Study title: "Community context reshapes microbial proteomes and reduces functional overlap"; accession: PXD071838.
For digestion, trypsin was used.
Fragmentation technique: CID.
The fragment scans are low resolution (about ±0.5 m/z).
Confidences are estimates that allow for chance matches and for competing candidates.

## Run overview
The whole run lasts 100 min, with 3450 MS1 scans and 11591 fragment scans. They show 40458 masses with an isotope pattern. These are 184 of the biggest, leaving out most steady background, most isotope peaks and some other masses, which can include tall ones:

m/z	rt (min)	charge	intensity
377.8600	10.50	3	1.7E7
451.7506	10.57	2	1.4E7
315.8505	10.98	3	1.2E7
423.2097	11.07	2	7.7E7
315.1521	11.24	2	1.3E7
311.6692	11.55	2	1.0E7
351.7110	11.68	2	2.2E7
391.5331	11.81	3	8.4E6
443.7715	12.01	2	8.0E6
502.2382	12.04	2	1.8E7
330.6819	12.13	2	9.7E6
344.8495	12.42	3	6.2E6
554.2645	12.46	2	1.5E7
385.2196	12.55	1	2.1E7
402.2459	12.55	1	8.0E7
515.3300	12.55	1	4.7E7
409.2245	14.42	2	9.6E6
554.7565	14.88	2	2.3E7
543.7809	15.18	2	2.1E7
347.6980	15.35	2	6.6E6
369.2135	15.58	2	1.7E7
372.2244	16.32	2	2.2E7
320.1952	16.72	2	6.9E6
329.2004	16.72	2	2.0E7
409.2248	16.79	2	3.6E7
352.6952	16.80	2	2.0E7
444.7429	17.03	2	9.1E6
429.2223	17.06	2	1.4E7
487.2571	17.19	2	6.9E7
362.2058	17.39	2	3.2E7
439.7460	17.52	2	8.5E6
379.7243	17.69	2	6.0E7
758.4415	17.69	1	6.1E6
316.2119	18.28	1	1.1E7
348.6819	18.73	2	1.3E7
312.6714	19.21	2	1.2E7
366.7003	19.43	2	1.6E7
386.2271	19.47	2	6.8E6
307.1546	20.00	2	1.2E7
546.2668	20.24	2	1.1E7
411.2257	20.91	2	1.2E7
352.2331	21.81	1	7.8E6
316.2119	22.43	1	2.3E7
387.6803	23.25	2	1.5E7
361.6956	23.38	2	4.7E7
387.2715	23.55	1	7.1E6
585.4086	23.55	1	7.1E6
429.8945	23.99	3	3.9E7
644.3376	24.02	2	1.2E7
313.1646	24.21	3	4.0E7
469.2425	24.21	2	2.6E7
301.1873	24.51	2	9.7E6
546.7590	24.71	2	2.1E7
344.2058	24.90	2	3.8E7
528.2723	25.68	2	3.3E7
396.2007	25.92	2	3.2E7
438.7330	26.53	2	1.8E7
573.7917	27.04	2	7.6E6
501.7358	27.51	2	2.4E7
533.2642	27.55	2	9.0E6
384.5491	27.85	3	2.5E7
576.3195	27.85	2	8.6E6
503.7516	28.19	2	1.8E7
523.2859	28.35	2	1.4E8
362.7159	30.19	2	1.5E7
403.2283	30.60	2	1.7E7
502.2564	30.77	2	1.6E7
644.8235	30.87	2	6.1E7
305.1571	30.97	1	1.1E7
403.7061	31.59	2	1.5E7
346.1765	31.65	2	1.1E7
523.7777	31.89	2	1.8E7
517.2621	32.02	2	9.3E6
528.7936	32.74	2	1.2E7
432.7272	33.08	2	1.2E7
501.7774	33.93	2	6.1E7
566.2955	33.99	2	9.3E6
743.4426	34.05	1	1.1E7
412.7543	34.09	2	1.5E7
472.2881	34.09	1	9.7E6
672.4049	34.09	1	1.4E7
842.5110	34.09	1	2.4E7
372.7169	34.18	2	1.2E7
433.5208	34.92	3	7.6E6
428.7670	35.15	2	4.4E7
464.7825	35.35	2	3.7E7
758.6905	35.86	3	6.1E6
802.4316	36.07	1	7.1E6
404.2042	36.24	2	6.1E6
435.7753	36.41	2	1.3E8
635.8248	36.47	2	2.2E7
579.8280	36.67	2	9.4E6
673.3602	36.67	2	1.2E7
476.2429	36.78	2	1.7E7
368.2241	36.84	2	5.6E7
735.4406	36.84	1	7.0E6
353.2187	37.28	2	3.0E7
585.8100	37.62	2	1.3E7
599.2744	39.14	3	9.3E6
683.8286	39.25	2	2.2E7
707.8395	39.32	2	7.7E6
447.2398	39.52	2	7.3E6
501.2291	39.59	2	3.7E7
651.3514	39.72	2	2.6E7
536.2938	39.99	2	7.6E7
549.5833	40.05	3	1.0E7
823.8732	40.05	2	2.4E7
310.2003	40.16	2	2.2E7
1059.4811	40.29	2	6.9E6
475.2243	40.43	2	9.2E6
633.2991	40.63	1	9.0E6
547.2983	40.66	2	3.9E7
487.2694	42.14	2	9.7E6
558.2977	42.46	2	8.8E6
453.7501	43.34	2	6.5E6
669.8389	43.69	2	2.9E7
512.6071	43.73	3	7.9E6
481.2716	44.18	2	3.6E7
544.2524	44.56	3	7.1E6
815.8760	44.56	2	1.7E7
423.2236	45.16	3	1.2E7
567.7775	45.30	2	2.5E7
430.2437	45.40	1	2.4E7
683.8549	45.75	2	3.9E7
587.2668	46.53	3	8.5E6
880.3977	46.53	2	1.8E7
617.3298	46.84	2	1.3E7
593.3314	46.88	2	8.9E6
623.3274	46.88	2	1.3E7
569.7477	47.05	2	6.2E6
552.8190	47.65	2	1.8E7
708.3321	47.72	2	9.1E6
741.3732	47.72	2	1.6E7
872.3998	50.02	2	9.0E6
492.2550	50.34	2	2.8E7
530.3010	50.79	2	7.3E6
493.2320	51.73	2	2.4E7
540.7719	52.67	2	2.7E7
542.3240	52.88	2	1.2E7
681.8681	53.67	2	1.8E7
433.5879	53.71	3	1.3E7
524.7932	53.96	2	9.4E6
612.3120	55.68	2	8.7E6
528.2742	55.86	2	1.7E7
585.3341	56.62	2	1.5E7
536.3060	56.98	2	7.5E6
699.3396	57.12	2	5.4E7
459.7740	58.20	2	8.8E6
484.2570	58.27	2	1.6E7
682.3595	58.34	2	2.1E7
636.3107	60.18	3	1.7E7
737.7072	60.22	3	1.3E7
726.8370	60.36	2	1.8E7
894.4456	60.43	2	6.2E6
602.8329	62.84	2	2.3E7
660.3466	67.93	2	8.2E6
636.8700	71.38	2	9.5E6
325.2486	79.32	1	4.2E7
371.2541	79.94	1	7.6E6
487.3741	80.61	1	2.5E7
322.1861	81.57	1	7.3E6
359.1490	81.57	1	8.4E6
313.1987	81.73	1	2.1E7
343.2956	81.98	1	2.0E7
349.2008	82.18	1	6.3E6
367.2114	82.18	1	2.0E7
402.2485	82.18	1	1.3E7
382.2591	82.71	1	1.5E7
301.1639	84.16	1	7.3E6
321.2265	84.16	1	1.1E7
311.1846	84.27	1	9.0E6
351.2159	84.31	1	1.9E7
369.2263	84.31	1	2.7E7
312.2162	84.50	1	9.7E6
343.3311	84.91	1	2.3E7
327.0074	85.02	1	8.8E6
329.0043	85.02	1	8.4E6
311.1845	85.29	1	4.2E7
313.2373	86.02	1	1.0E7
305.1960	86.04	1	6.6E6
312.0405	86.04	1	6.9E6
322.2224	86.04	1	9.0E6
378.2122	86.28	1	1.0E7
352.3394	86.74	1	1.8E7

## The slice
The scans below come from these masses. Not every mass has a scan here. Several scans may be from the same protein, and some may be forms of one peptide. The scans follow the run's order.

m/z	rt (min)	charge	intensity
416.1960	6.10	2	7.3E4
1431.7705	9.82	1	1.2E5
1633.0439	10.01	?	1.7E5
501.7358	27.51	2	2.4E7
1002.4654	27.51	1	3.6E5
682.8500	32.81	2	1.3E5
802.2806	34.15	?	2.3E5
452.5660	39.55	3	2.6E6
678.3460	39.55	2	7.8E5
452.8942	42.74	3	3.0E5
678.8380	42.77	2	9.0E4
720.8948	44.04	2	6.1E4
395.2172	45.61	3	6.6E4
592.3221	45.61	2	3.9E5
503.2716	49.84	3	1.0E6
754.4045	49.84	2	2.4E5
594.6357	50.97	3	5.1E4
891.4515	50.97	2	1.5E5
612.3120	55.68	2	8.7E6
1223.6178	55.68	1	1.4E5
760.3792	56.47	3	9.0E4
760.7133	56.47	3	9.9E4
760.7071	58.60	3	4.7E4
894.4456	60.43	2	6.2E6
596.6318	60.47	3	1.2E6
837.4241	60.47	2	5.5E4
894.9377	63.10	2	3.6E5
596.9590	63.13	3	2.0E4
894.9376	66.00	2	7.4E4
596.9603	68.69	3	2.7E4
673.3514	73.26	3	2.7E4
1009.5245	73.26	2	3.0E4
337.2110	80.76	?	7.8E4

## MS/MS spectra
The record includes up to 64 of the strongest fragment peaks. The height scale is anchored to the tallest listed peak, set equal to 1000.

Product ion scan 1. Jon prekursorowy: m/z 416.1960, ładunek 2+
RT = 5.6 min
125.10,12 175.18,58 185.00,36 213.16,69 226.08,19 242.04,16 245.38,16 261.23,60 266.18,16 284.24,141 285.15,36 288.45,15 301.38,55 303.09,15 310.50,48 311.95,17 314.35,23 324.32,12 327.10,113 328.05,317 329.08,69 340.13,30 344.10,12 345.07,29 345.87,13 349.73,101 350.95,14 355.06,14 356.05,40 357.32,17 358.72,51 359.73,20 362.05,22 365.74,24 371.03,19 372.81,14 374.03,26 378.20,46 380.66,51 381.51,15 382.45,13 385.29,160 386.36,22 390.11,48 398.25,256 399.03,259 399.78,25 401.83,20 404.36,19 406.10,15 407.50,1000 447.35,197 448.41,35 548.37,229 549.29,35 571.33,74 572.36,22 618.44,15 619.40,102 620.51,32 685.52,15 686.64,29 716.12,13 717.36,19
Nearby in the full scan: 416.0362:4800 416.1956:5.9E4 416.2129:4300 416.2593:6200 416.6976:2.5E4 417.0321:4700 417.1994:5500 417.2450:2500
Interpreted peaks: b2 at 213.16, y2 at 261.23, b3 at 284.24, y7-H2O 2+ at 349.73, y7 2+ at 358.72, b4 at 385.29, b4 isotope at 386.36, precursor-H2O 2+ at 407.50, y4 at 447.35, y4 isotope at 448.41, y5 at 548.37, y5 isotope at 549.29, b6 at 571.33, b6 isotope at 572.36, y6 at 619.40, y6 isotope at 620.51
Sequences that fit: {"DPATGENK": 0.99}

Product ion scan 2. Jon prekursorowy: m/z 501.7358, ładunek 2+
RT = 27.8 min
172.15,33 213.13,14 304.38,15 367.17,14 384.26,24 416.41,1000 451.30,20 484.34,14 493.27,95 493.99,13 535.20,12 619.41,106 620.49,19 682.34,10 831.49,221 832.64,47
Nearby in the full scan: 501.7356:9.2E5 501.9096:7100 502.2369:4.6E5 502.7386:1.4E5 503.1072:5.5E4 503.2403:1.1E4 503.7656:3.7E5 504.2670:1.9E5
Interpreted peaks: b2 at 172.15, b4-NH3 at 367.17, b4 at 384.26, y7 2+ at 416.41, y3 at 451.30, y5 at 619.41, y5 isotope at 620.49, b7-NH3 at 682.34, y7 at 831.49, y7 isotope at 832.64
Sequences that fit: {"GNPDPAFER": 0.99}

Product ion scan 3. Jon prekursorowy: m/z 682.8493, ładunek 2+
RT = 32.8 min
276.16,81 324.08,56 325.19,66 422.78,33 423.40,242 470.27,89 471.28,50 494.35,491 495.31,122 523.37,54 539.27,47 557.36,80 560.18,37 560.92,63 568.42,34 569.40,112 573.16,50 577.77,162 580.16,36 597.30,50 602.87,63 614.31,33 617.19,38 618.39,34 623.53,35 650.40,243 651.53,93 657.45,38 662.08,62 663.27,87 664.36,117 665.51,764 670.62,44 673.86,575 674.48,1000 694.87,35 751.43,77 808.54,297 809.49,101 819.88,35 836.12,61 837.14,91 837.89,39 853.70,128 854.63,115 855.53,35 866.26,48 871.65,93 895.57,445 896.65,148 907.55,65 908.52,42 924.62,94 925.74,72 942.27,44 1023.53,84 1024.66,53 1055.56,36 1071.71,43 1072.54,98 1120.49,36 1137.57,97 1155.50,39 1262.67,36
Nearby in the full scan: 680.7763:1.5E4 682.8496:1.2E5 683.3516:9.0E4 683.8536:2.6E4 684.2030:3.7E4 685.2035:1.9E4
Interpreted peaks: y2 at 276.16, b3-NH3 at 325.19, y3 at 423.40, b4 at 470.27, y4 at 494.35, y4 isotope at 495.31, b5-H2O at 539.27, b5 at 557.36, y11 2+ at 569.40, b6-NH3 at 597.30, b6 at 614.31, y6 at 650.40, y6 isotope at 651.53, precursor-H2O 2+ at 673.86, y7 at 751.43, y8 at 808.54, y8 isotope at 809.49, y9 at 895.57, y9 isotope at 896.65, b10-H2O at 924.62, y10 at 1023.53, y10 isotope at 1024.66, b11-H2O at 1071.71, b11-NH3 at 1072.54, y11 at 1137.57
Sequences that fit: {"LNNQSGTGVAFTR": 0.99}

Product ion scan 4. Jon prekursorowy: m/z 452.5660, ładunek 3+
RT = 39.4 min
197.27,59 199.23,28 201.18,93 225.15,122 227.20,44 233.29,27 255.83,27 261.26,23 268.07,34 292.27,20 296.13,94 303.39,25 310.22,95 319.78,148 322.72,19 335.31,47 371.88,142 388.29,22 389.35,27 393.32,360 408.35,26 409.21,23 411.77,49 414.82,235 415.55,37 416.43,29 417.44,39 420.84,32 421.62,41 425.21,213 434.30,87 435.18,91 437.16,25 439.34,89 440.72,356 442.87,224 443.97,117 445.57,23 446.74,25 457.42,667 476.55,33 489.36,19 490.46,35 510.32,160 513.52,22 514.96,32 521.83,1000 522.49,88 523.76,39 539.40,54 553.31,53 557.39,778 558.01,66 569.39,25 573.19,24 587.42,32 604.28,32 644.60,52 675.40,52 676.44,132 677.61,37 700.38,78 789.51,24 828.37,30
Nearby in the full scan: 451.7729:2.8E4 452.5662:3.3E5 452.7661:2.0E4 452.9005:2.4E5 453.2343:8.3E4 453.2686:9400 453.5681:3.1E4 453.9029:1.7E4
Interpreted peaks: b2-H2O at 225.15, y2-H2O at 292.27, b3-H2O at 296.13, y2 at 310.22, y5 2+ at 319.78, y6 2+ at 393.32, b7-H2O 2+ at 414.82, b4-H2O at 425.21, y3 at 439.34, y7 2+ at 457.42, y4 at 510.32, y8 2+ at 521.83, y9 2+ at 557.39
Sequences that fit: {"ELAEQFKAEYK": 0.99}

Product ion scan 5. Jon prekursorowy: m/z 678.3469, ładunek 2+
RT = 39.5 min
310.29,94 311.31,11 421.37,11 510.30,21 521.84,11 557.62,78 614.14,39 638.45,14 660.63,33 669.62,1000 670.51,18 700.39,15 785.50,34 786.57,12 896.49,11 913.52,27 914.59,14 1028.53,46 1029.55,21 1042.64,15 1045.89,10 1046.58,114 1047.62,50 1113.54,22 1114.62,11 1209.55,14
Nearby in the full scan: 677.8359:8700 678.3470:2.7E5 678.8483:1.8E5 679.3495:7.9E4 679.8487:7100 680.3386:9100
The same neutral mass as scan 4, at another charge and at about the same time. The peaks in common include scan 4's y2, y4 and y9 2+.
Interpreted peaks: y2 at 310.29, y4 at 510.30, y9 2+ at 557.62, y10 2+ at 614.14, precursor-H2O 2+ at 669.62, b6-H2O at 700.39, y6 at 785.50, y6 isotope at 786.57, y7 at 913.52, y7 isotope at 914.59, b9-H2O at 1028.53, b9 at 1046.58, b9 isotope at 1047.62, y9 at 1113.54, y9 isotope at 1114.62
Sequences that fit: {"ELAEQFKAEYK": 0.99}

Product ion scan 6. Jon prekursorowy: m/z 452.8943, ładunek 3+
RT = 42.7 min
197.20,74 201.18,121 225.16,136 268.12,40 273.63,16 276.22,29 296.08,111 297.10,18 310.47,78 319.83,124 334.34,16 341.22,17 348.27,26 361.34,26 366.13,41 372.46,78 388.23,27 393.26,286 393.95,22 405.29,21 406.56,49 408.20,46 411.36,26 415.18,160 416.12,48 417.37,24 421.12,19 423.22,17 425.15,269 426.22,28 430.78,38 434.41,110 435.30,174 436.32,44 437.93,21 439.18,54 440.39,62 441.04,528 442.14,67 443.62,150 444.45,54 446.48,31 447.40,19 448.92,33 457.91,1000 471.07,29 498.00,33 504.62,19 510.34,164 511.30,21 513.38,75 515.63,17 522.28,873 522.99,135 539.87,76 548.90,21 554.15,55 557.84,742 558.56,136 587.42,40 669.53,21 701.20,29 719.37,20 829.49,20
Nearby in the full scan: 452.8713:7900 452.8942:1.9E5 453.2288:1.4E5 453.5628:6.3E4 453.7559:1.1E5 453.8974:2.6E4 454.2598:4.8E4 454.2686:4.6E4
Compared with scan 5, this peptide measures about 0.98 Da heavier. Recurring here: scan 5's y2, y4 and y9 2+.
Interpreted peaks: y2 at 310.47, y5 2+ at 319.83, y6 2+ at 393.26, b4 at 443.62, b4 isotope at 444.45, y7 2+ at 457.91, y4 at 510.34, y4 isotope at 511.30, y8 2+ at 522.28, y9 2+ at 557.84
Sequences that fit: {"ELAEQ[+0.9840]FKAEYK": 0.99}

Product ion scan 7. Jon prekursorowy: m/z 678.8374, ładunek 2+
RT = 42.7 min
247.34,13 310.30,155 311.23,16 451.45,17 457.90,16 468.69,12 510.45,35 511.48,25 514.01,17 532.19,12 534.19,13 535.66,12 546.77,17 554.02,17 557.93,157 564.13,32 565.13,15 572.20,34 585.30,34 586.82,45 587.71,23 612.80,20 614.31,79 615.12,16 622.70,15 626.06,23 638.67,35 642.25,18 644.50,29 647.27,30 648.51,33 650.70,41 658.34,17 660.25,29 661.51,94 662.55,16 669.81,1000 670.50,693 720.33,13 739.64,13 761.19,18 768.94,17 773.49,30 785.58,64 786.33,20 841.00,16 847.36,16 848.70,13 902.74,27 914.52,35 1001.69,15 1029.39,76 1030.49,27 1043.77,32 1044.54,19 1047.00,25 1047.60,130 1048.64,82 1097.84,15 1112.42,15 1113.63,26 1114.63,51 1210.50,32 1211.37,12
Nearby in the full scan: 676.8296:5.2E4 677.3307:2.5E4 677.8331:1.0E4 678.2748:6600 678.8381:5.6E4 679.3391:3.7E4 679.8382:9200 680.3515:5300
Same neutral mass as scan 6, in a different charge state and at about the same time. Recurring here: scan 6's y2, y4 and y9 2+.
Interpreted peaks: y2 at 310.30, y4 at 510.45, y9 2+ at 557.93, b5 at 572.20, precursor-H2O 2+ at 669.81, y6 at 785.58, y7 at 914.52, y8 at 1043.77, b9 at 1047.60, b9 isotope at 1048.64, y9 at 1114.63
Sequences that fit: {"ELAEQ[+0.9840]FKAEYK": 0.99}

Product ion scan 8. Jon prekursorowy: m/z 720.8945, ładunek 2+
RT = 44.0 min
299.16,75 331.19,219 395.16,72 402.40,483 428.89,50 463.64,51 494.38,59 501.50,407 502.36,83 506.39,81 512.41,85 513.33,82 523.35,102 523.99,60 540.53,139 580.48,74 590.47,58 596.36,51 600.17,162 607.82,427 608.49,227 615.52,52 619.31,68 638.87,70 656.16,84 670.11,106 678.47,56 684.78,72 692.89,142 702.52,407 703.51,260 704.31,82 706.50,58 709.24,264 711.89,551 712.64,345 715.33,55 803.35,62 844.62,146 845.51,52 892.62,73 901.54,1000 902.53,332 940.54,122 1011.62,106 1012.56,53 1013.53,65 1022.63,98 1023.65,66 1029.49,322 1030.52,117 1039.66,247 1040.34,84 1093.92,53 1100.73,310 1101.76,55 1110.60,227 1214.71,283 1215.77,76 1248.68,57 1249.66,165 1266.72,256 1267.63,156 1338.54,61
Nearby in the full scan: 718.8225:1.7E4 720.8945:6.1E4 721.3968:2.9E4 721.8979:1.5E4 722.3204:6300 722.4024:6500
Interpreted peaks: y3 at 331.19, b4-NH3 at 395.16, y4 at 402.40, y5 at 501.50, y5 isotope at 502.36, y10-H2O 2+ at 506.39, a5 at 512.41, b5-NH3 at 523.35, b5 at 540.53, b6-NH3 at 580.48, y12 2+ at 607.82, precursor-H2O 2+ at 711.89, y7 at 715.33, y8 at 844.62, y8 isotope at 845.51, y9 at 901.54, y9 isotope at 902.53, b9 at 940.54, y10-H2O or a10 at 1011.62, b10-NH3 at 1022.63, b10-NH3 isotope at 1023.65, y10 at 1029.49, y10 isotope at 1030.52, b10 at 1039.66, y11 at 1100.73, y11 isotope at 1101.76, b11 at 1110.60, y12 at 1214.71, y12 isotope at 1215.77, b13-H2O at 1248.68, b13-NH3 at 1249.66, b13 at 1266.72, b13 isotope at 1267.63
Sequences that fit: {"LINAQGEDVVAGVR": 0.99}

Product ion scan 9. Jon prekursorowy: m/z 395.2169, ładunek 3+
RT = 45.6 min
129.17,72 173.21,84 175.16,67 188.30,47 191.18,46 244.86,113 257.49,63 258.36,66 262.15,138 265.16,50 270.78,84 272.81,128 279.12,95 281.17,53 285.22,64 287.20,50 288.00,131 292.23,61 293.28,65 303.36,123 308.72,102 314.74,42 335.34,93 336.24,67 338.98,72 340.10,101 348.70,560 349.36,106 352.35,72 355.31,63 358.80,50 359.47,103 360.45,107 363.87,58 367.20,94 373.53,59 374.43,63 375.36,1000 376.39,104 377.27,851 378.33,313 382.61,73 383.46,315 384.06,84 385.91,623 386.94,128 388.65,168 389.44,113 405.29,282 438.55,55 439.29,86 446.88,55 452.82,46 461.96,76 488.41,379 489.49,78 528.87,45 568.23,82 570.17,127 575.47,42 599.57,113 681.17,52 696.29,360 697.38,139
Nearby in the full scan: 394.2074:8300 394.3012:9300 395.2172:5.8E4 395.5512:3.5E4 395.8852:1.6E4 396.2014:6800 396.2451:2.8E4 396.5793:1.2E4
Interpreted peaks: y1-H2O at 129.17, y4 2+ at 244.86, y2 at 262.15, b2 at 292.23, y5 2+ at 308.72, b5 2+ at 348.70, y3 at 375.36, y3 isotope at 376.39, b6 2+ at 405.29, b3 at 439.29, y7 2+ at 446.88, b7 2+ at 461.96, y4 at 488.41, y4 isotope at 489.49, b4 at 568.23, b5 at 696.29, b5 isotope at 697.38
Sequences that fit: {"KYFEQLIDK": 0.99}

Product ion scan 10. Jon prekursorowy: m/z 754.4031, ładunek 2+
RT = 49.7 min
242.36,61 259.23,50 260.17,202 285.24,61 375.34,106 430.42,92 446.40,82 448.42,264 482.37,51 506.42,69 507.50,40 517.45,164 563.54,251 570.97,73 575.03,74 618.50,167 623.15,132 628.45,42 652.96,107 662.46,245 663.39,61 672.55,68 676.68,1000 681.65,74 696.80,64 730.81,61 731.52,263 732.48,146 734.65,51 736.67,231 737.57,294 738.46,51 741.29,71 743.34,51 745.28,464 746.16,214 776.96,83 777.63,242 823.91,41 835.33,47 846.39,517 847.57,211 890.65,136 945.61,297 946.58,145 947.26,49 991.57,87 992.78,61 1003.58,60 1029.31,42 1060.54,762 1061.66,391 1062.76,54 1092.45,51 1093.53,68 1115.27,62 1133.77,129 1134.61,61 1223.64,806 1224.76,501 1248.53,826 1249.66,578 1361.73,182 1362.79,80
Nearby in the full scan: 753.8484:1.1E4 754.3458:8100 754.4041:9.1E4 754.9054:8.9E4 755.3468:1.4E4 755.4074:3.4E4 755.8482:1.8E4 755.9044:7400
Interpreted peaks: y2-H2O at 242.36, y2 at 260.17, b3 at 285.24, y3 at 375.34, b4-H2O at 430.42, y4 at 446.40, b4 at 448.42, y5 at 517.45, b5 at 563.54, y6 at 618.50, b6 at 662.46, b6 isotope at 663.39, y12 2+ at 676.68, y7 at 731.52, y7 isotope at 732.48, precursor-H2O 2+ at 745.28, b7 at 777.63, y8 at 846.39, y8 isotope at 847.57, b8 at 890.65, y9 at 945.61, y9 isotope at 946.58, b9 at 991.57, y10 at 1060.54, y10 isotope at 1061.66, b11 at 1133.77, b11 isotope at 1134.61, y11 at 1223.64, y11 isotope at 1224.76, b12 at 1248.53, b12 isotope at 1249.66, b13 at 1361.73, b13 isotope at 1362.79
Sequences that fit: {"GVKYDVDLTAADLK": 0.99}

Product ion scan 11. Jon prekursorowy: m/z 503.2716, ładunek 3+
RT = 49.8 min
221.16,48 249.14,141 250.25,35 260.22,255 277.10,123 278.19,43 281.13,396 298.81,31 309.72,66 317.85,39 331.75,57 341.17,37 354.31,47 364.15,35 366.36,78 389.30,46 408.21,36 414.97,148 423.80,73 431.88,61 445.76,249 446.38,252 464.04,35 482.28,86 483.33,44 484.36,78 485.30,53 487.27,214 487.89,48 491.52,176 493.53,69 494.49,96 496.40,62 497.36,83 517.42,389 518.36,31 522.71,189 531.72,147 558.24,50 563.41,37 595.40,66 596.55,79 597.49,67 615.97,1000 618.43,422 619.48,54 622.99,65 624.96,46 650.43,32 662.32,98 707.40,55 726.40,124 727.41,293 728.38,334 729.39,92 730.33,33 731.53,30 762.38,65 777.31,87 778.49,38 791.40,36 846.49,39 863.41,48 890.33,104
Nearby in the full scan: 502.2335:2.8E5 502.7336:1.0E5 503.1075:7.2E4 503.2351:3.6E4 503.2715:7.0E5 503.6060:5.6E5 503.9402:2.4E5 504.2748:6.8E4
The same neutral mass as scan 10, at another charge and at about the same time. The peaks in common include scan 10's b6, b7, b8, y2, y4, y5, y6 and y8.
Interpreted peaks: y2 at 260.22, y7 2+ at 366.36, b7 2+ at 389.30, y8-H2O 2+ at 414.97, y8 2+ at 423.80, b8 2+ at 445.76, y4 at 446.38, b9-H2O 2+ at 487.27, b9 2+ at 496.40, precursor-H2O 3+ at 497.36, y5 at 517.42, y5 isotope at 518.36, b10 2+ at 531.72, b5 at 563.41, b12-H2O 2+ at 615.97, y6 at 618.43, y6 isotope at 619.48, b12 2+ at 624.96, b6 at 662.32, b7 at 777.31, b7 isotope at 778.49, y8 at 846.49, b8 at 890.33
Sequences that fit: {"GVKYDVDLTAADLK": 0.99}

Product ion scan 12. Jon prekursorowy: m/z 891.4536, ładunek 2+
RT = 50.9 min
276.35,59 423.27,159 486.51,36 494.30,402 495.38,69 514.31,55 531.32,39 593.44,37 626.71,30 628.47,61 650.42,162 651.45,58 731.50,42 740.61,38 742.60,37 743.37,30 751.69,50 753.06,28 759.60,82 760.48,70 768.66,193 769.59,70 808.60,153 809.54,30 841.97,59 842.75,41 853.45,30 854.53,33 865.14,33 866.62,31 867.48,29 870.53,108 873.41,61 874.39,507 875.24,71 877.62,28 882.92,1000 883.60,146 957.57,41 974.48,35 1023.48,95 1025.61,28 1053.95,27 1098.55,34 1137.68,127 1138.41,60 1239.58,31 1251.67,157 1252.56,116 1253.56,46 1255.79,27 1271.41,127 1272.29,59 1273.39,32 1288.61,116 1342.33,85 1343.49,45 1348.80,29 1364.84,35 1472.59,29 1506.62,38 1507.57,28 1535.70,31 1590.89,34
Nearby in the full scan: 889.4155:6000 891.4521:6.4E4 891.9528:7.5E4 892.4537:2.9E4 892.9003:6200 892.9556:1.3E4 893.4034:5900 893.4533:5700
Against scan 3, this peptide measures about 417.21 Da heavier. The peaks in common include scan 3's y3, y4, y6, y8, y10 and y11. Moved by the same mass: scan 3's b5 to 974.48 (b9 here).
Interpreted peaks: y3 at 423.27, y4 at 494.30, y4 isotope at 495.38, b5-NH3 at 514.31, b5 at 531.32, y5 at 593.44, b6-NH3 at 628.47, y6 at 650.42, y6 isotope at 651.45, a7 at 731.50, b7-NH3 at 742.60, b7 or y15-H2O 2+ at 759.60, y15 2+ at 768.66, y8 at 808.60, y8 isotope at 809.54, y16 2+ at 841.97, b8-NH3 at 870.53, y9-H2O at 877.62, precursor-H2O 2+ at 882.92, b9-NH3 at 957.57, b9 at 974.48, y10 at 1023.48, y11 at 1137.68, y12 at 1251.67, y12 isotope at 1252.56, b13 at 1288.61, y13 at 1364.84, b15 at 1506.62, b15 isotope at 1507.57, y15 at 1535.70, b16-NH3 at 1590.89
Sequences that fit: {"VFGNLNNQSGTGVAFTR": 0.99}

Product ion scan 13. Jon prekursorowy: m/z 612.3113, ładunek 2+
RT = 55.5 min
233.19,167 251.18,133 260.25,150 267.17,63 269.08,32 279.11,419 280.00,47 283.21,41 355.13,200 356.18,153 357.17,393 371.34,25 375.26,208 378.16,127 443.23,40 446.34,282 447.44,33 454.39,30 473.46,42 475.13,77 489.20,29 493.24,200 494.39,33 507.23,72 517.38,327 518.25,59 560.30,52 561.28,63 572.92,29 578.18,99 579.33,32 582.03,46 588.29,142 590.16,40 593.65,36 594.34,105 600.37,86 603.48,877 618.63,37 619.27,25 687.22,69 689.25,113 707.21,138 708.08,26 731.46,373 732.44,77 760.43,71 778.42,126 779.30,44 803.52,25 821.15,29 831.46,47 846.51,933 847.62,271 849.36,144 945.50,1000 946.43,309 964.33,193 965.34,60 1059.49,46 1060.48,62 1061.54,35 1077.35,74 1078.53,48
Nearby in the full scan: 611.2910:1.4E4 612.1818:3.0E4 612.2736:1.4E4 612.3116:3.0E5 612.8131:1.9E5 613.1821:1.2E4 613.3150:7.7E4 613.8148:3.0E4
Against scan 10, the neutral mass is about 284.18 Da lighter. The peaks in common include scan 10's y2, y3, y4, y5, y7, y8 and y9. Moved by the same mass: scan 10's b5 to 279.11 (b2 here), b6 to 378.16 (b3 here), b7 to 493.24 (b4 here), b9 to 707.21 (b6 here), b11 to 849.36 (b8 here).
Interpreted peaks: a2 at 251.18, y2 at 260.25, b2 at 279.11, y3 at 375.26, b3 at 378.16, y4 at 446.34, y4 isotope at 447.44, y9 2+ at 473.46, b4-H2O at 475.13, b4 at 493.24, b4 isotope at 494.39, y5 at 517.38, y5 isotope at 518.25, b5-H2O at 588.29, y6-H2O at 600.37, precursor-H2O 2+ at 603.48, b6-H2O at 689.25, b6 at 707.21, b6 isotope at 708.08, y7 at 731.46, y7 isotope at 732.44, b7-H2O at 760.43, b7 at 778.42, b7 isotope at 779.30, b8-H2O at 831.46, y8 at 846.51, y8 isotope at 847.62, b8 at 849.36, y9 at 945.50, y9 isotope at 946.43, b9 at 964.33, b9 isotope at 965.34, b10-H2O at 1059.49
Sequences that fit: {"YDVDLTAADLK": 0.99}

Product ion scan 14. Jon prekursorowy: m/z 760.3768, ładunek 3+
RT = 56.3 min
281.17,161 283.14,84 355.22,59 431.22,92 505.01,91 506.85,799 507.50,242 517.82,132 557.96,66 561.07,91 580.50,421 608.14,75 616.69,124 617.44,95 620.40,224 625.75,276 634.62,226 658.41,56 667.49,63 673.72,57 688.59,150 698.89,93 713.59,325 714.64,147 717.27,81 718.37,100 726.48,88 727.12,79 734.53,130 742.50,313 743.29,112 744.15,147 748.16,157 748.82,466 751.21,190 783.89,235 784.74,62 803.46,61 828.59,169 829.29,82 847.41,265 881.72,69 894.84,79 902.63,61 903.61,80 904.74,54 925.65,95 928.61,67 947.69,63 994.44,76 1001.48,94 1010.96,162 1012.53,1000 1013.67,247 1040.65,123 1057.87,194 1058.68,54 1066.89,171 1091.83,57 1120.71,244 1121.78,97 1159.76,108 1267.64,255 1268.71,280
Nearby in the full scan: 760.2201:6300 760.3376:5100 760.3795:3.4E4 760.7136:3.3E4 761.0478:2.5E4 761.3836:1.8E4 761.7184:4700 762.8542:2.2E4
Interpreted peaks: y9 2+ at 506.85, b10 2+ at 561.07, y10 2+ at 580.50, y5 at 616.69, b11 2+ at 634.62, y12 2+ at 688.59, y6 at 713.59, y6 isotope at 714.64, b13 2+ at 726.48, b6 at 734.53, b14 2+ at 783.89, y7 at 828.59, b7 at 847.41, y16 2+ at 894.84, b18 2+ at 1010.96, y9 at 1012.53, y9 isotope at 1013.67, b10 at 1120.71, b10 isotope at 1121.78, y10 at 1159.76, b11 at 1267.64
Sequences that fit: {"AEYKNQLGTDFPSDPVEQLK": 0.99}

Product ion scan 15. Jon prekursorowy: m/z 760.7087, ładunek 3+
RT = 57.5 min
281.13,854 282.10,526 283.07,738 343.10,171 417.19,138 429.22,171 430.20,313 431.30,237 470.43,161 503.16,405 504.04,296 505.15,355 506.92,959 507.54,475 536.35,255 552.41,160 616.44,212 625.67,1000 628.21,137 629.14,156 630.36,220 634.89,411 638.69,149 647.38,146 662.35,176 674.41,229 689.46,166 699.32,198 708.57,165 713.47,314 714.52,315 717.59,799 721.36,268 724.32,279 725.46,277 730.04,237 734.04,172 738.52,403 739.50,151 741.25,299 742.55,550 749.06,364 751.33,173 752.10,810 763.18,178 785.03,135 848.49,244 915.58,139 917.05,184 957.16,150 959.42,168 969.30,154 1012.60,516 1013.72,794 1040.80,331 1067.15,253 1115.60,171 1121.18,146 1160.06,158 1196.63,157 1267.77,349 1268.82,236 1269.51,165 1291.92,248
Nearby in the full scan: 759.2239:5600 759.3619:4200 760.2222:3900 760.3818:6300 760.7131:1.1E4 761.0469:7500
Against scan 14, this peptide measures about 1.00 Da heavier. The peaks in common include scan 14's b11 2+, y5, y6, y9 and y9 2+.
Interpreted peaks: y9 2+ at 506.92, b10-H2O 2+ at 552.41, y5 at 616.44, b11 2+ at 634.89, b12-H2O 2+ at 674.41, y6 at 713.47, b7 at 848.49, y8 at 915.58, y17 2+ at 959.42, y9 at 1012.60, y18 2+ at 1040.80
Sequences that fit: {"AEYKN[+0.9840]QLGTDFPSDPVEQLK": 0.50, "AEYKNQ[+0.9840]LGTDFPSDPVEQLK": 0.35, "other": 0.15}
The peaks do not settle the modification site.

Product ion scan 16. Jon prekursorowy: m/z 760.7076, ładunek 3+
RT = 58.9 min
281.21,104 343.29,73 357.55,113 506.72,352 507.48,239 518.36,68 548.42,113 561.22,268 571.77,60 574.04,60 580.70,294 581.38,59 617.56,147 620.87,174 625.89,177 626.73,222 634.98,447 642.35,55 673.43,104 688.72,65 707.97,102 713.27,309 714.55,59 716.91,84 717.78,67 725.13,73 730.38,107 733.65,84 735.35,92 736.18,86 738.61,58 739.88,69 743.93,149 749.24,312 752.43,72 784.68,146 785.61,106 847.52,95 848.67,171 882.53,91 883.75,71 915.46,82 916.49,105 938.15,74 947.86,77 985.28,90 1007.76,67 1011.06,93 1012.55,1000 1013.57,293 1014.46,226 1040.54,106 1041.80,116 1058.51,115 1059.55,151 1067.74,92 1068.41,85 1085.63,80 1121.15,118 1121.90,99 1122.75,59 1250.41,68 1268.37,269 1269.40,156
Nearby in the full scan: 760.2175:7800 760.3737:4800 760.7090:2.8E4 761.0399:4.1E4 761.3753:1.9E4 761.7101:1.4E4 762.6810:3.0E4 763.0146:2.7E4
Compared with scan 14, the neutral mass is about 0.99 Da heavier. Recurring here: scan 14's b10 2+, b11 2+, b18 2+, y6, y9, y9 2+ and y10 2+.
Interpreted peaks: y9 2+ at 506.72, b10 2+ at 561.22, y10 2+ at 580.70, b11-H2O 2+ at 625.89, b11 2+ at 634.98, y6 at 713.27, y13 2+ at 716.91, b6 at 735.35, b14 2+ at 784.68, b16 2+ at 882.53, y8 at 915.46, b18 2+ at 1011.06, y9 at 1012.55, y9 isotope at 1013.57, y18 2+ at 1040.54, b19-H2O 2+ at 1058.51, b19 2+ at 1067.74, b11-H2O at 1250.41, b11 at 1268.37, b11 isotope at 1269.40
Sequences that fit: {"AEYKN[+0.9840]QLGTDFPSDPVEQLK": 0.55, "AEYKNQ[+0.9840]LGTDFPSDPVEQLK": 0.40}
The peaks do not settle the modification site.

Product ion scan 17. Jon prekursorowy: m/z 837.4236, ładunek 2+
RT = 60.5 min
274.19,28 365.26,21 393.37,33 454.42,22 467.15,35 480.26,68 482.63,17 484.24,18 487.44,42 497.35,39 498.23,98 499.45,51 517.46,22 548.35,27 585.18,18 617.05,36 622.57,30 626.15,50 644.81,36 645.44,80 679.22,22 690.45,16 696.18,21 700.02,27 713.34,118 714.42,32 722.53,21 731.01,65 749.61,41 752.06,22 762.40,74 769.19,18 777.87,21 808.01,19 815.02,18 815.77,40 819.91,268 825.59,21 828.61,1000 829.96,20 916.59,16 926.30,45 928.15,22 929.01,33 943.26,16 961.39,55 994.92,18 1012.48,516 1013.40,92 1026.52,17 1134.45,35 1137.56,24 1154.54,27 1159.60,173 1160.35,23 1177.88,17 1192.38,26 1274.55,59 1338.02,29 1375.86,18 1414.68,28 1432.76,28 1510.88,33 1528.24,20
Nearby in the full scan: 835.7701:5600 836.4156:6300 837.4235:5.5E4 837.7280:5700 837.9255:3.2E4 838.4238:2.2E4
Compared with scan 14, the neutral mass is about 605.28 Da lighter. Shared peaks include that scan's y6, y9 and y10.
Interpreted peaks: b5-H2O at 497.35, b5-NH3 at 498.23, y6 at 713.34, y6 isotope at 714.42, precursor-H2O 2+ at 828.61, b9 at 961.39, y9 at 1012.48, y9 isotope at 1013.40, y10 at 1159.60, y11 at 1274.55, y13 at 1432.76
Sequences that fit: {"QLGTDFPSDPVEQLK": 0.99}

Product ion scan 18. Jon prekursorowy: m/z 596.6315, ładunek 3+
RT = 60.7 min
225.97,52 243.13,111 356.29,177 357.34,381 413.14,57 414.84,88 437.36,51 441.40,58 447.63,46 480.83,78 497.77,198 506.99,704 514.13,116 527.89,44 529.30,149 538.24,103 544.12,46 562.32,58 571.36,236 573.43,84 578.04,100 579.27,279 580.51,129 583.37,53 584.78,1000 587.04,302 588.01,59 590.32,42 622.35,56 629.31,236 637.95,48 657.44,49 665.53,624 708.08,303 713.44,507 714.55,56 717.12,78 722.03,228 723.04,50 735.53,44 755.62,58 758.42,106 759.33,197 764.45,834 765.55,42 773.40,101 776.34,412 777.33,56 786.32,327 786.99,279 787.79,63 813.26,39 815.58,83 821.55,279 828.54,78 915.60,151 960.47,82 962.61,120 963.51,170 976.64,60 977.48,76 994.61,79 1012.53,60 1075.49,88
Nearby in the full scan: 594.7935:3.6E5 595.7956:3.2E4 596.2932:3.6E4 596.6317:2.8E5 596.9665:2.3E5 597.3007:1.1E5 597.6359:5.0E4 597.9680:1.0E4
Against scan 17, this peptide measures about 114.04 Da heavier. The two peak together, so the shorter may have broken off the longer in the ion source. Recurring here: that scan's y6 and y9. Shifted by that mass: that scan's b9 to 1075.49 (b10 here).
Interpreted peaks: b2 at 243.13, b3 at 356.29, y6 2+ at 357.34, b4 at 413.14, y7 2+ at 414.84, b8 2+ at 437.36, b9 2+ at 480.83, y9-H2O 2+ at 497.77, y9 2+ at 506.99, b5 at 514.13, b10-H2O 2+ at 529.30, b10 2+ at 538.24, y10-H2O 2+ at 571.36, b11-H2O 2+ at 578.04, b11 2+ at 587.04, b6 at 629.31, y11 2+ at 637.95, y13-H2O 2+ at 708.08, y6 at 713.44, y6 isotope at 714.55, y13 2+ at 717.12, b7-H2O at 758.42, b7-NH3 at 759.33, y14-H2O 2+ or b14 2+ at 764.45, y14 2+ at 773.40, b7 at 776.34, b7 isotope at 777.33, b15 2+ at 821.55, y8 at 915.60, b9 at 960.47, y9 at 1012.53, b10 at 1075.49
Sequences that fit: {"NQLGTDFPSDPVEQLK": 0.99}

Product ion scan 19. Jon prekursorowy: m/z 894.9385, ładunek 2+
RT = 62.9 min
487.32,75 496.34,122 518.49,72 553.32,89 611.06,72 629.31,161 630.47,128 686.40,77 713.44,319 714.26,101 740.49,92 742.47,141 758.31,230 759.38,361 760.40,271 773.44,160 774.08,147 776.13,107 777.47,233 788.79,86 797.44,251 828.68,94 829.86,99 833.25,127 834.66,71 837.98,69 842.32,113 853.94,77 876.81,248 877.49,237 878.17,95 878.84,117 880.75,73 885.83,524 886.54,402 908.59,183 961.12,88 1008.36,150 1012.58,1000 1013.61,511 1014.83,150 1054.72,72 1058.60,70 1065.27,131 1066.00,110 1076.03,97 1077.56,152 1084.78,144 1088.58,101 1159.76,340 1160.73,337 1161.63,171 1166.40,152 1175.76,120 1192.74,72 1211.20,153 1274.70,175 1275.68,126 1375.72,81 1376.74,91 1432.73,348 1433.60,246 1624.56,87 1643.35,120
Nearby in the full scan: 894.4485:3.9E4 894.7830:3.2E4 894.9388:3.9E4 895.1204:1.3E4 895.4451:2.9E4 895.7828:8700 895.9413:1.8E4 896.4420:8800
Interpreted peaks: a5 at 487.32, y6 at 713.44, y6 isotope at 714.26, b7-H2O at 759.38, y14 2+ at 773.44, b7 at 777.47, y15 2+ at 837.98, precursor-H2O 2+ at 885.83, y9 at 1012.58, y9 isotope at 1013.61, b10-H2O at 1058.60, y10 at 1159.76, y11 at 1274.70, y11 isotope at 1275.68, y12 at 1375.72, y13 at 1432.73, y13 isotope at 1433.60
Sequences that fit: {"NQ[+0.9840]LGTDFPSDPVEQLK": 0.40, "N[+0.9840]QLGTDFPSDPVEQLK": 0.25, "NQLGTDFPSDPVEQ[+0.9840]LK": 0.20, "other": 0.15}
The peaks do not settle the modification site.

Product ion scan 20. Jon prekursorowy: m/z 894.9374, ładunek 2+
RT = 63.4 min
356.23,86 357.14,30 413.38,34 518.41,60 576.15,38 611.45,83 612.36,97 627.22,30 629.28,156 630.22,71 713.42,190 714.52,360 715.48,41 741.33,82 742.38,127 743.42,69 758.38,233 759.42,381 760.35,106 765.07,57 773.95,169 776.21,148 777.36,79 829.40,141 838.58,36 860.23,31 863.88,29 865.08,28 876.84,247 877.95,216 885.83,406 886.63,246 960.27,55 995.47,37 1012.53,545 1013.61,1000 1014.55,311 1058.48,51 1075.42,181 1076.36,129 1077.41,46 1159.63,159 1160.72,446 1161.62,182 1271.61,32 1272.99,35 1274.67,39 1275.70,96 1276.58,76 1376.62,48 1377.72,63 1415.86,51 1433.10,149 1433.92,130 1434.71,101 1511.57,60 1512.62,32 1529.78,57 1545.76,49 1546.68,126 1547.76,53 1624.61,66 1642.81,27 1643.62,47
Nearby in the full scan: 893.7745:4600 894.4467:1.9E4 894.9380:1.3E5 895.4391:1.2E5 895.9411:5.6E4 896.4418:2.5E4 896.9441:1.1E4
Compared with scan 18, this peptide measures about 0.99 Da heavier. The peaks in common include that scan's b3, b4, b6, b7, b9 and b10.
Interpreted peaks: b3 at 356.23, b3 isotope at 357.14, b4 at 413.38, y4 at 518.41, b6-H2O at 611.45, b6-NH3 at 612.36, b6 at 629.28, b6 isotope at 630.22, y6 at 714.52, y6 isotope at 715.48, b7-H2O at 758.38, b7-NH3 at 759.42, b7-NH3 isotope at 760.35, y14 2+ at 773.95, b7 at 776.21, b7 isotope at 777.36, y7 at 829.40, precursor-H2O 2+ at 885.83, b9 at 960.27, y9-H2O at 995.47, y9 at 1013.61, y9 isotope at 1014.55, b10-NH3 at 1058.48, b10 at 1075.42, b10 isotope at 1076.36, y10 at 1160.72, y10 isotope at 1161.62, b12 at 1271.61, y11 at 1275.70, y11 isotope at 1276.58, y12 at 1376.62, y13-H2O at 1415.86, b14-H2O at 1511.57, y14 at 1546.68, y14 isotope at 1547.76, b15-H2O at 1624.61, b15 at 1642.81
Sequences that fit: {"NQLGTDFPSDPVEQ[+0.9840]LK": 0.98}

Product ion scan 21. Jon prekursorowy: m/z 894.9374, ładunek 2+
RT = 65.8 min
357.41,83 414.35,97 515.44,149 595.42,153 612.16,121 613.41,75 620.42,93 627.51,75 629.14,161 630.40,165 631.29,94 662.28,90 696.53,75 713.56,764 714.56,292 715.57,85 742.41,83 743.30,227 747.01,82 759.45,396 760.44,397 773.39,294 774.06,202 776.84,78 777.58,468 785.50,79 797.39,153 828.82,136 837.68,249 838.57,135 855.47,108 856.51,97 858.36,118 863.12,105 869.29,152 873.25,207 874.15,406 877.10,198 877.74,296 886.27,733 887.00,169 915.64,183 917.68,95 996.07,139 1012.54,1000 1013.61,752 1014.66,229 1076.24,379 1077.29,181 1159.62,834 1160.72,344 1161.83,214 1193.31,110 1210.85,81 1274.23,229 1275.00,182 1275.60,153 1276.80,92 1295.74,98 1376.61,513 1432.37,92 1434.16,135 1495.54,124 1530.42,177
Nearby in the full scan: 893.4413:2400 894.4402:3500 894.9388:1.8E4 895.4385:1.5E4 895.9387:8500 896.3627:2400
Compared with scan 18, the neutral mass is about 0.99 Da heavier. The peaks in common include that scan's y6, y8, y9 and y14 2+.
Interpreted peaks: b3 at 357.41, b4 at 414.35, b5 at 515.44, b6-H2O at 612.16, b6-NH3 at 613.41, b6 at 630.40, y6-NH3 at 696.53, y6 at 713.56, y6 isotope at 714.56, b7-H2O at 759.45, b7-NH3 at 760.44, y14 2+ at 773.39, b7 at 777.58, y15 2+ at 837.68, precursor-H2O 2+ at 886.27, y8 at 915.64, y9 at 1012.54, y9 isotope at 1013.61, b10 at 1076.24, b10 isotope at 1077.29, y10 at 1159.62, y10 isotope at 1160.72
Sequences that fit: {"N[+0.9840]QLGTDFPSDPVEQLK": 0.60, "NQ[+0.9840]LGTDFPSDPVEQLK": 0.35}
The peaks do not settle the modification site.

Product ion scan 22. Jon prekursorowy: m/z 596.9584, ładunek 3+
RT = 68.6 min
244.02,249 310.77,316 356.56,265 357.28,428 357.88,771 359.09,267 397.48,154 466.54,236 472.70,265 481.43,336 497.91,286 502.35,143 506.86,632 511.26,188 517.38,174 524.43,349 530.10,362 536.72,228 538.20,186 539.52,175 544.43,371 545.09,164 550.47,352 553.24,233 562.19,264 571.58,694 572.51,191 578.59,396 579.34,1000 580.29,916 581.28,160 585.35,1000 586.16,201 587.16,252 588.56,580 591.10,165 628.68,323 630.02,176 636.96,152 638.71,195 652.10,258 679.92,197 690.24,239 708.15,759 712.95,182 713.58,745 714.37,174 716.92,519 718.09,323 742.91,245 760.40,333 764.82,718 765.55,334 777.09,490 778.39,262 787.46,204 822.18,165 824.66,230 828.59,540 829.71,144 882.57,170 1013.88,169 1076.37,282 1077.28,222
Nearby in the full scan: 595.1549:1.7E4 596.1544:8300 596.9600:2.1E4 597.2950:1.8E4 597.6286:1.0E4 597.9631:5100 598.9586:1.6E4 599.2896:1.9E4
Interpreted peaks: b2 at 244.02, b3 at 357.28, b9 2+ at 481.43, y9 2+ at 506.86, y4 at 517.38, b10-H2O 2+ at 530.10, b11-H2O 2+ at 578.59, precursor-H2O 3+ at 591.10, b12 2+ at 636.96, y6 at 713.58, y13 2+ at 716.92, b14 2+ at 765.55, b15 2+ at 822.18, y7 at 828.59, y7 isotope at 829.71, b10 at 1076.37, b10 isotope at 1077.28
Sequences that fit: {"N[+0.9840]QLGTDFPSDPVEQLK": 0.40, "NQ[+0.9840]LGTDFPSDPVEQLK": 0.35, "other": 0.25}
The peaks do not settle the modification site.

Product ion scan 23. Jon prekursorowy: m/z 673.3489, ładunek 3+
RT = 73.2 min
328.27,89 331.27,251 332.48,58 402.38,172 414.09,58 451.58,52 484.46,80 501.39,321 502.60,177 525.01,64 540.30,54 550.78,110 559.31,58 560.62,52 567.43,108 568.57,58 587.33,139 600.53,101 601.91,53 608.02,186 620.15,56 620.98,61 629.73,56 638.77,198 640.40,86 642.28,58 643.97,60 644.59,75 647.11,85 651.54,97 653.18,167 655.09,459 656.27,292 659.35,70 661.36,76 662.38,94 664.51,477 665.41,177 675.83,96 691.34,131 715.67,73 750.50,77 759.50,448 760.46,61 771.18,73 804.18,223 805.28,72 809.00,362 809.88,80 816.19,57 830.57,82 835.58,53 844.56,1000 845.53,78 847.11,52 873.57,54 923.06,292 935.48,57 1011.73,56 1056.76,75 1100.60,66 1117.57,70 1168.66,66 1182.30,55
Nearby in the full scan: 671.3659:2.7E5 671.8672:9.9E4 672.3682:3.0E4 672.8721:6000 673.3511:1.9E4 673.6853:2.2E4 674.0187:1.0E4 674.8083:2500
Relative to scan 8, the neutral mass is about 577.25 Da heavier. Shared peaks include scan 8's y3, y4, y5, y7, y8, y11 and y12 2+. Moved by the same mass: that scan's b5 to 1117.57 (b10 here).
Interpreted peaks: y3 at 331.27, y4 at 402.38, y9 2+ at 451.58, y5-NH3 at 484.46, y5 at 501.39, b10 2+ at 559.31, y6 at 600.53, y12 2+ at 608.02, y13 2+ at 664.51, b6 at 691.34, y7 at 715.67, b14 2+ at 759.50, b15 2+ at 809.00, y8 at 844.56, y8 isotope at 845.53, y11 at 1100.60, b10 at 1117.57
Sequences that fit: {"LMGEFLINAQGEDVVAGVR": 0.99}

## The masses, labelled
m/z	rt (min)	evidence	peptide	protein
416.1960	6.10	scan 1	DPATGENK	Pyruvate, phosphate dikinase (A0A1M5W8Z3)
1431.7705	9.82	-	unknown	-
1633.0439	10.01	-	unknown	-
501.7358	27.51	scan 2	GNPDPAFER	Pyruvate, phosphate dikinase (A0A1M5W8Z3)
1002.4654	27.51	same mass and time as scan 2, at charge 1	GNPDPAFER	Pyruvate, phosphate dikinase (A0A1M5W8Z3)
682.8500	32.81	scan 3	LNNQSGTGVAFTR	Pyruvate, phosphate dikinase (A0A1M5W8Z3)
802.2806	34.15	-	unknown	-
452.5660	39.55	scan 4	ELAEQFKAEYK	Pyruvate, phosphate dikinase (A0A1M5W8Z3)
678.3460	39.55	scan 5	ELAEQFKAEYK	Pyruvate, phosphate dikinase (A0A1M5W8Z3)
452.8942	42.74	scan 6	ELAEQ[+0.9840]FKAEYK	Pyruvate, phosphate dikinase (A0A1M5W8Z3)
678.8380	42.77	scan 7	ELAEQ[+0.9840]FKAEYK	Pyruvate, phosphate dikinase (A0A1M5W8Z3)
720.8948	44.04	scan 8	LINAQGEDVVAGVR	Pyruvate, phosphate dikinase (A0A1M5W8Z3)
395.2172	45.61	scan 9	KYFEQLIDK	Pyruvate, phosphate dikinase (A0A1M5W8Z3)
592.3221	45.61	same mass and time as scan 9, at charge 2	KYFEQLIDK	Pyruvate, phosphate dikinase (A0A1M5W8Z3)
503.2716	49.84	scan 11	GVKYDVDLTAADLK	Pyruvate, phosphate dikinase (A0A1M5W8Z3)
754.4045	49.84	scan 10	GVKYDVDLTAADLK	Pyruvate, phosphate dikinase (A0A1M5W8Z3)
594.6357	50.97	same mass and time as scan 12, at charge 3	VFGNLNNQSGTGVAFTR	Pyruvate, phosphate dikinase (A0A1M5W8Z3)
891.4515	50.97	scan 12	VFGNLNNQSGTGVAFTR	Pyruvate, phosphate dikinase (A0A1M5W8Z3)
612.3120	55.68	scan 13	YDVDLTAADLK	Pyruvate, phosphate dikinase (A0A1M5W8Z3)
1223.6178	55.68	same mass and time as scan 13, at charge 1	YDVDLTAADLK	Pyruvate, phosphate dikinase (A0A1M5W8Z3)
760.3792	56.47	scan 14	AEYKNQLGTDFPSDPVEQLK	Pyruvate, phosphate dikinase (A0A1M5W8Z3)
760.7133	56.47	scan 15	AEYKN[+0.9840]QLGTDFPSDPVEQLK (site uncertain)	Pyruvate, phosphate dikinase (A0A1M5W8Z3)
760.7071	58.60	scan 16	AEYKN[+0.9840]QLGTDFPSDPVEQLK (site uncertain)	Pyruvate, phosphate dikinase (A0A1M5W8Z3)
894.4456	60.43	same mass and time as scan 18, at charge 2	NQLGTDFPSDPVEQLK	Pyruvate, phosphate dikinase (A0A1M5W8Z3)
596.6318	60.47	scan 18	NQLGTDFPSDPVEQLK	Pyruvate, phosphate dikinase (A0A1M5W8Z3)
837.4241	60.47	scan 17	QLGTDFPSDPVEQLK	Pyruvate, phosphate dikinase (A0A1M5W8Z3)
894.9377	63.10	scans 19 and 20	NQLGTDFPSDPVEQ[+0.9840]LK	Pyruvate, phosphate dikinase (A0A1M5W8Z3)
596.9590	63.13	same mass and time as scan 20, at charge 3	NQLGTDFPSDPVEQ[+0.9840]LK	Pyruvate, phosphate dikinase (A0A1M5W8Z3)
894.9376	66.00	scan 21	N[+0.9840]QLGTDFPSDPVEQLK (site uncertain)	Pyruvate, phosphate dikinase (A0A1M5W8Z3)
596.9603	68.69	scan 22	N[+0.9840]QLGTDFPSDPVEQLK (only a guess)	Pyruvate, phosphate dikinase (A0A1M5W8Z3), if the peptide is right
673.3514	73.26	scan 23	LMGEFLINAQGEDVVAGVR	Pyruvate, phosphate dikinase (A0A1M5W8Z3)
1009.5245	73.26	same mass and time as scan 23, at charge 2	LMGEFLINAQGEDVVAGVR	Pyruvate, phosphate dikinase (A0A1M5W8Z3)
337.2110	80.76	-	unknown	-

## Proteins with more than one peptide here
- Scans 1, 2, 3, 4, 5, 6, 7, 8, 9, 10, 11, 12, 13, 14, 15, 16, 17, 18, 20, 21 and 23: 13 peptides of Pyruvate, phosphate dikinase (SAMN02745229_00955, A0A1M5W8Z3, Butyrivibrio fibrisolvens). These scans cover residues 123-131, 154-162, 168-208 and 246-289 of its 879 residues. Scans 19 and 22 may belong here too.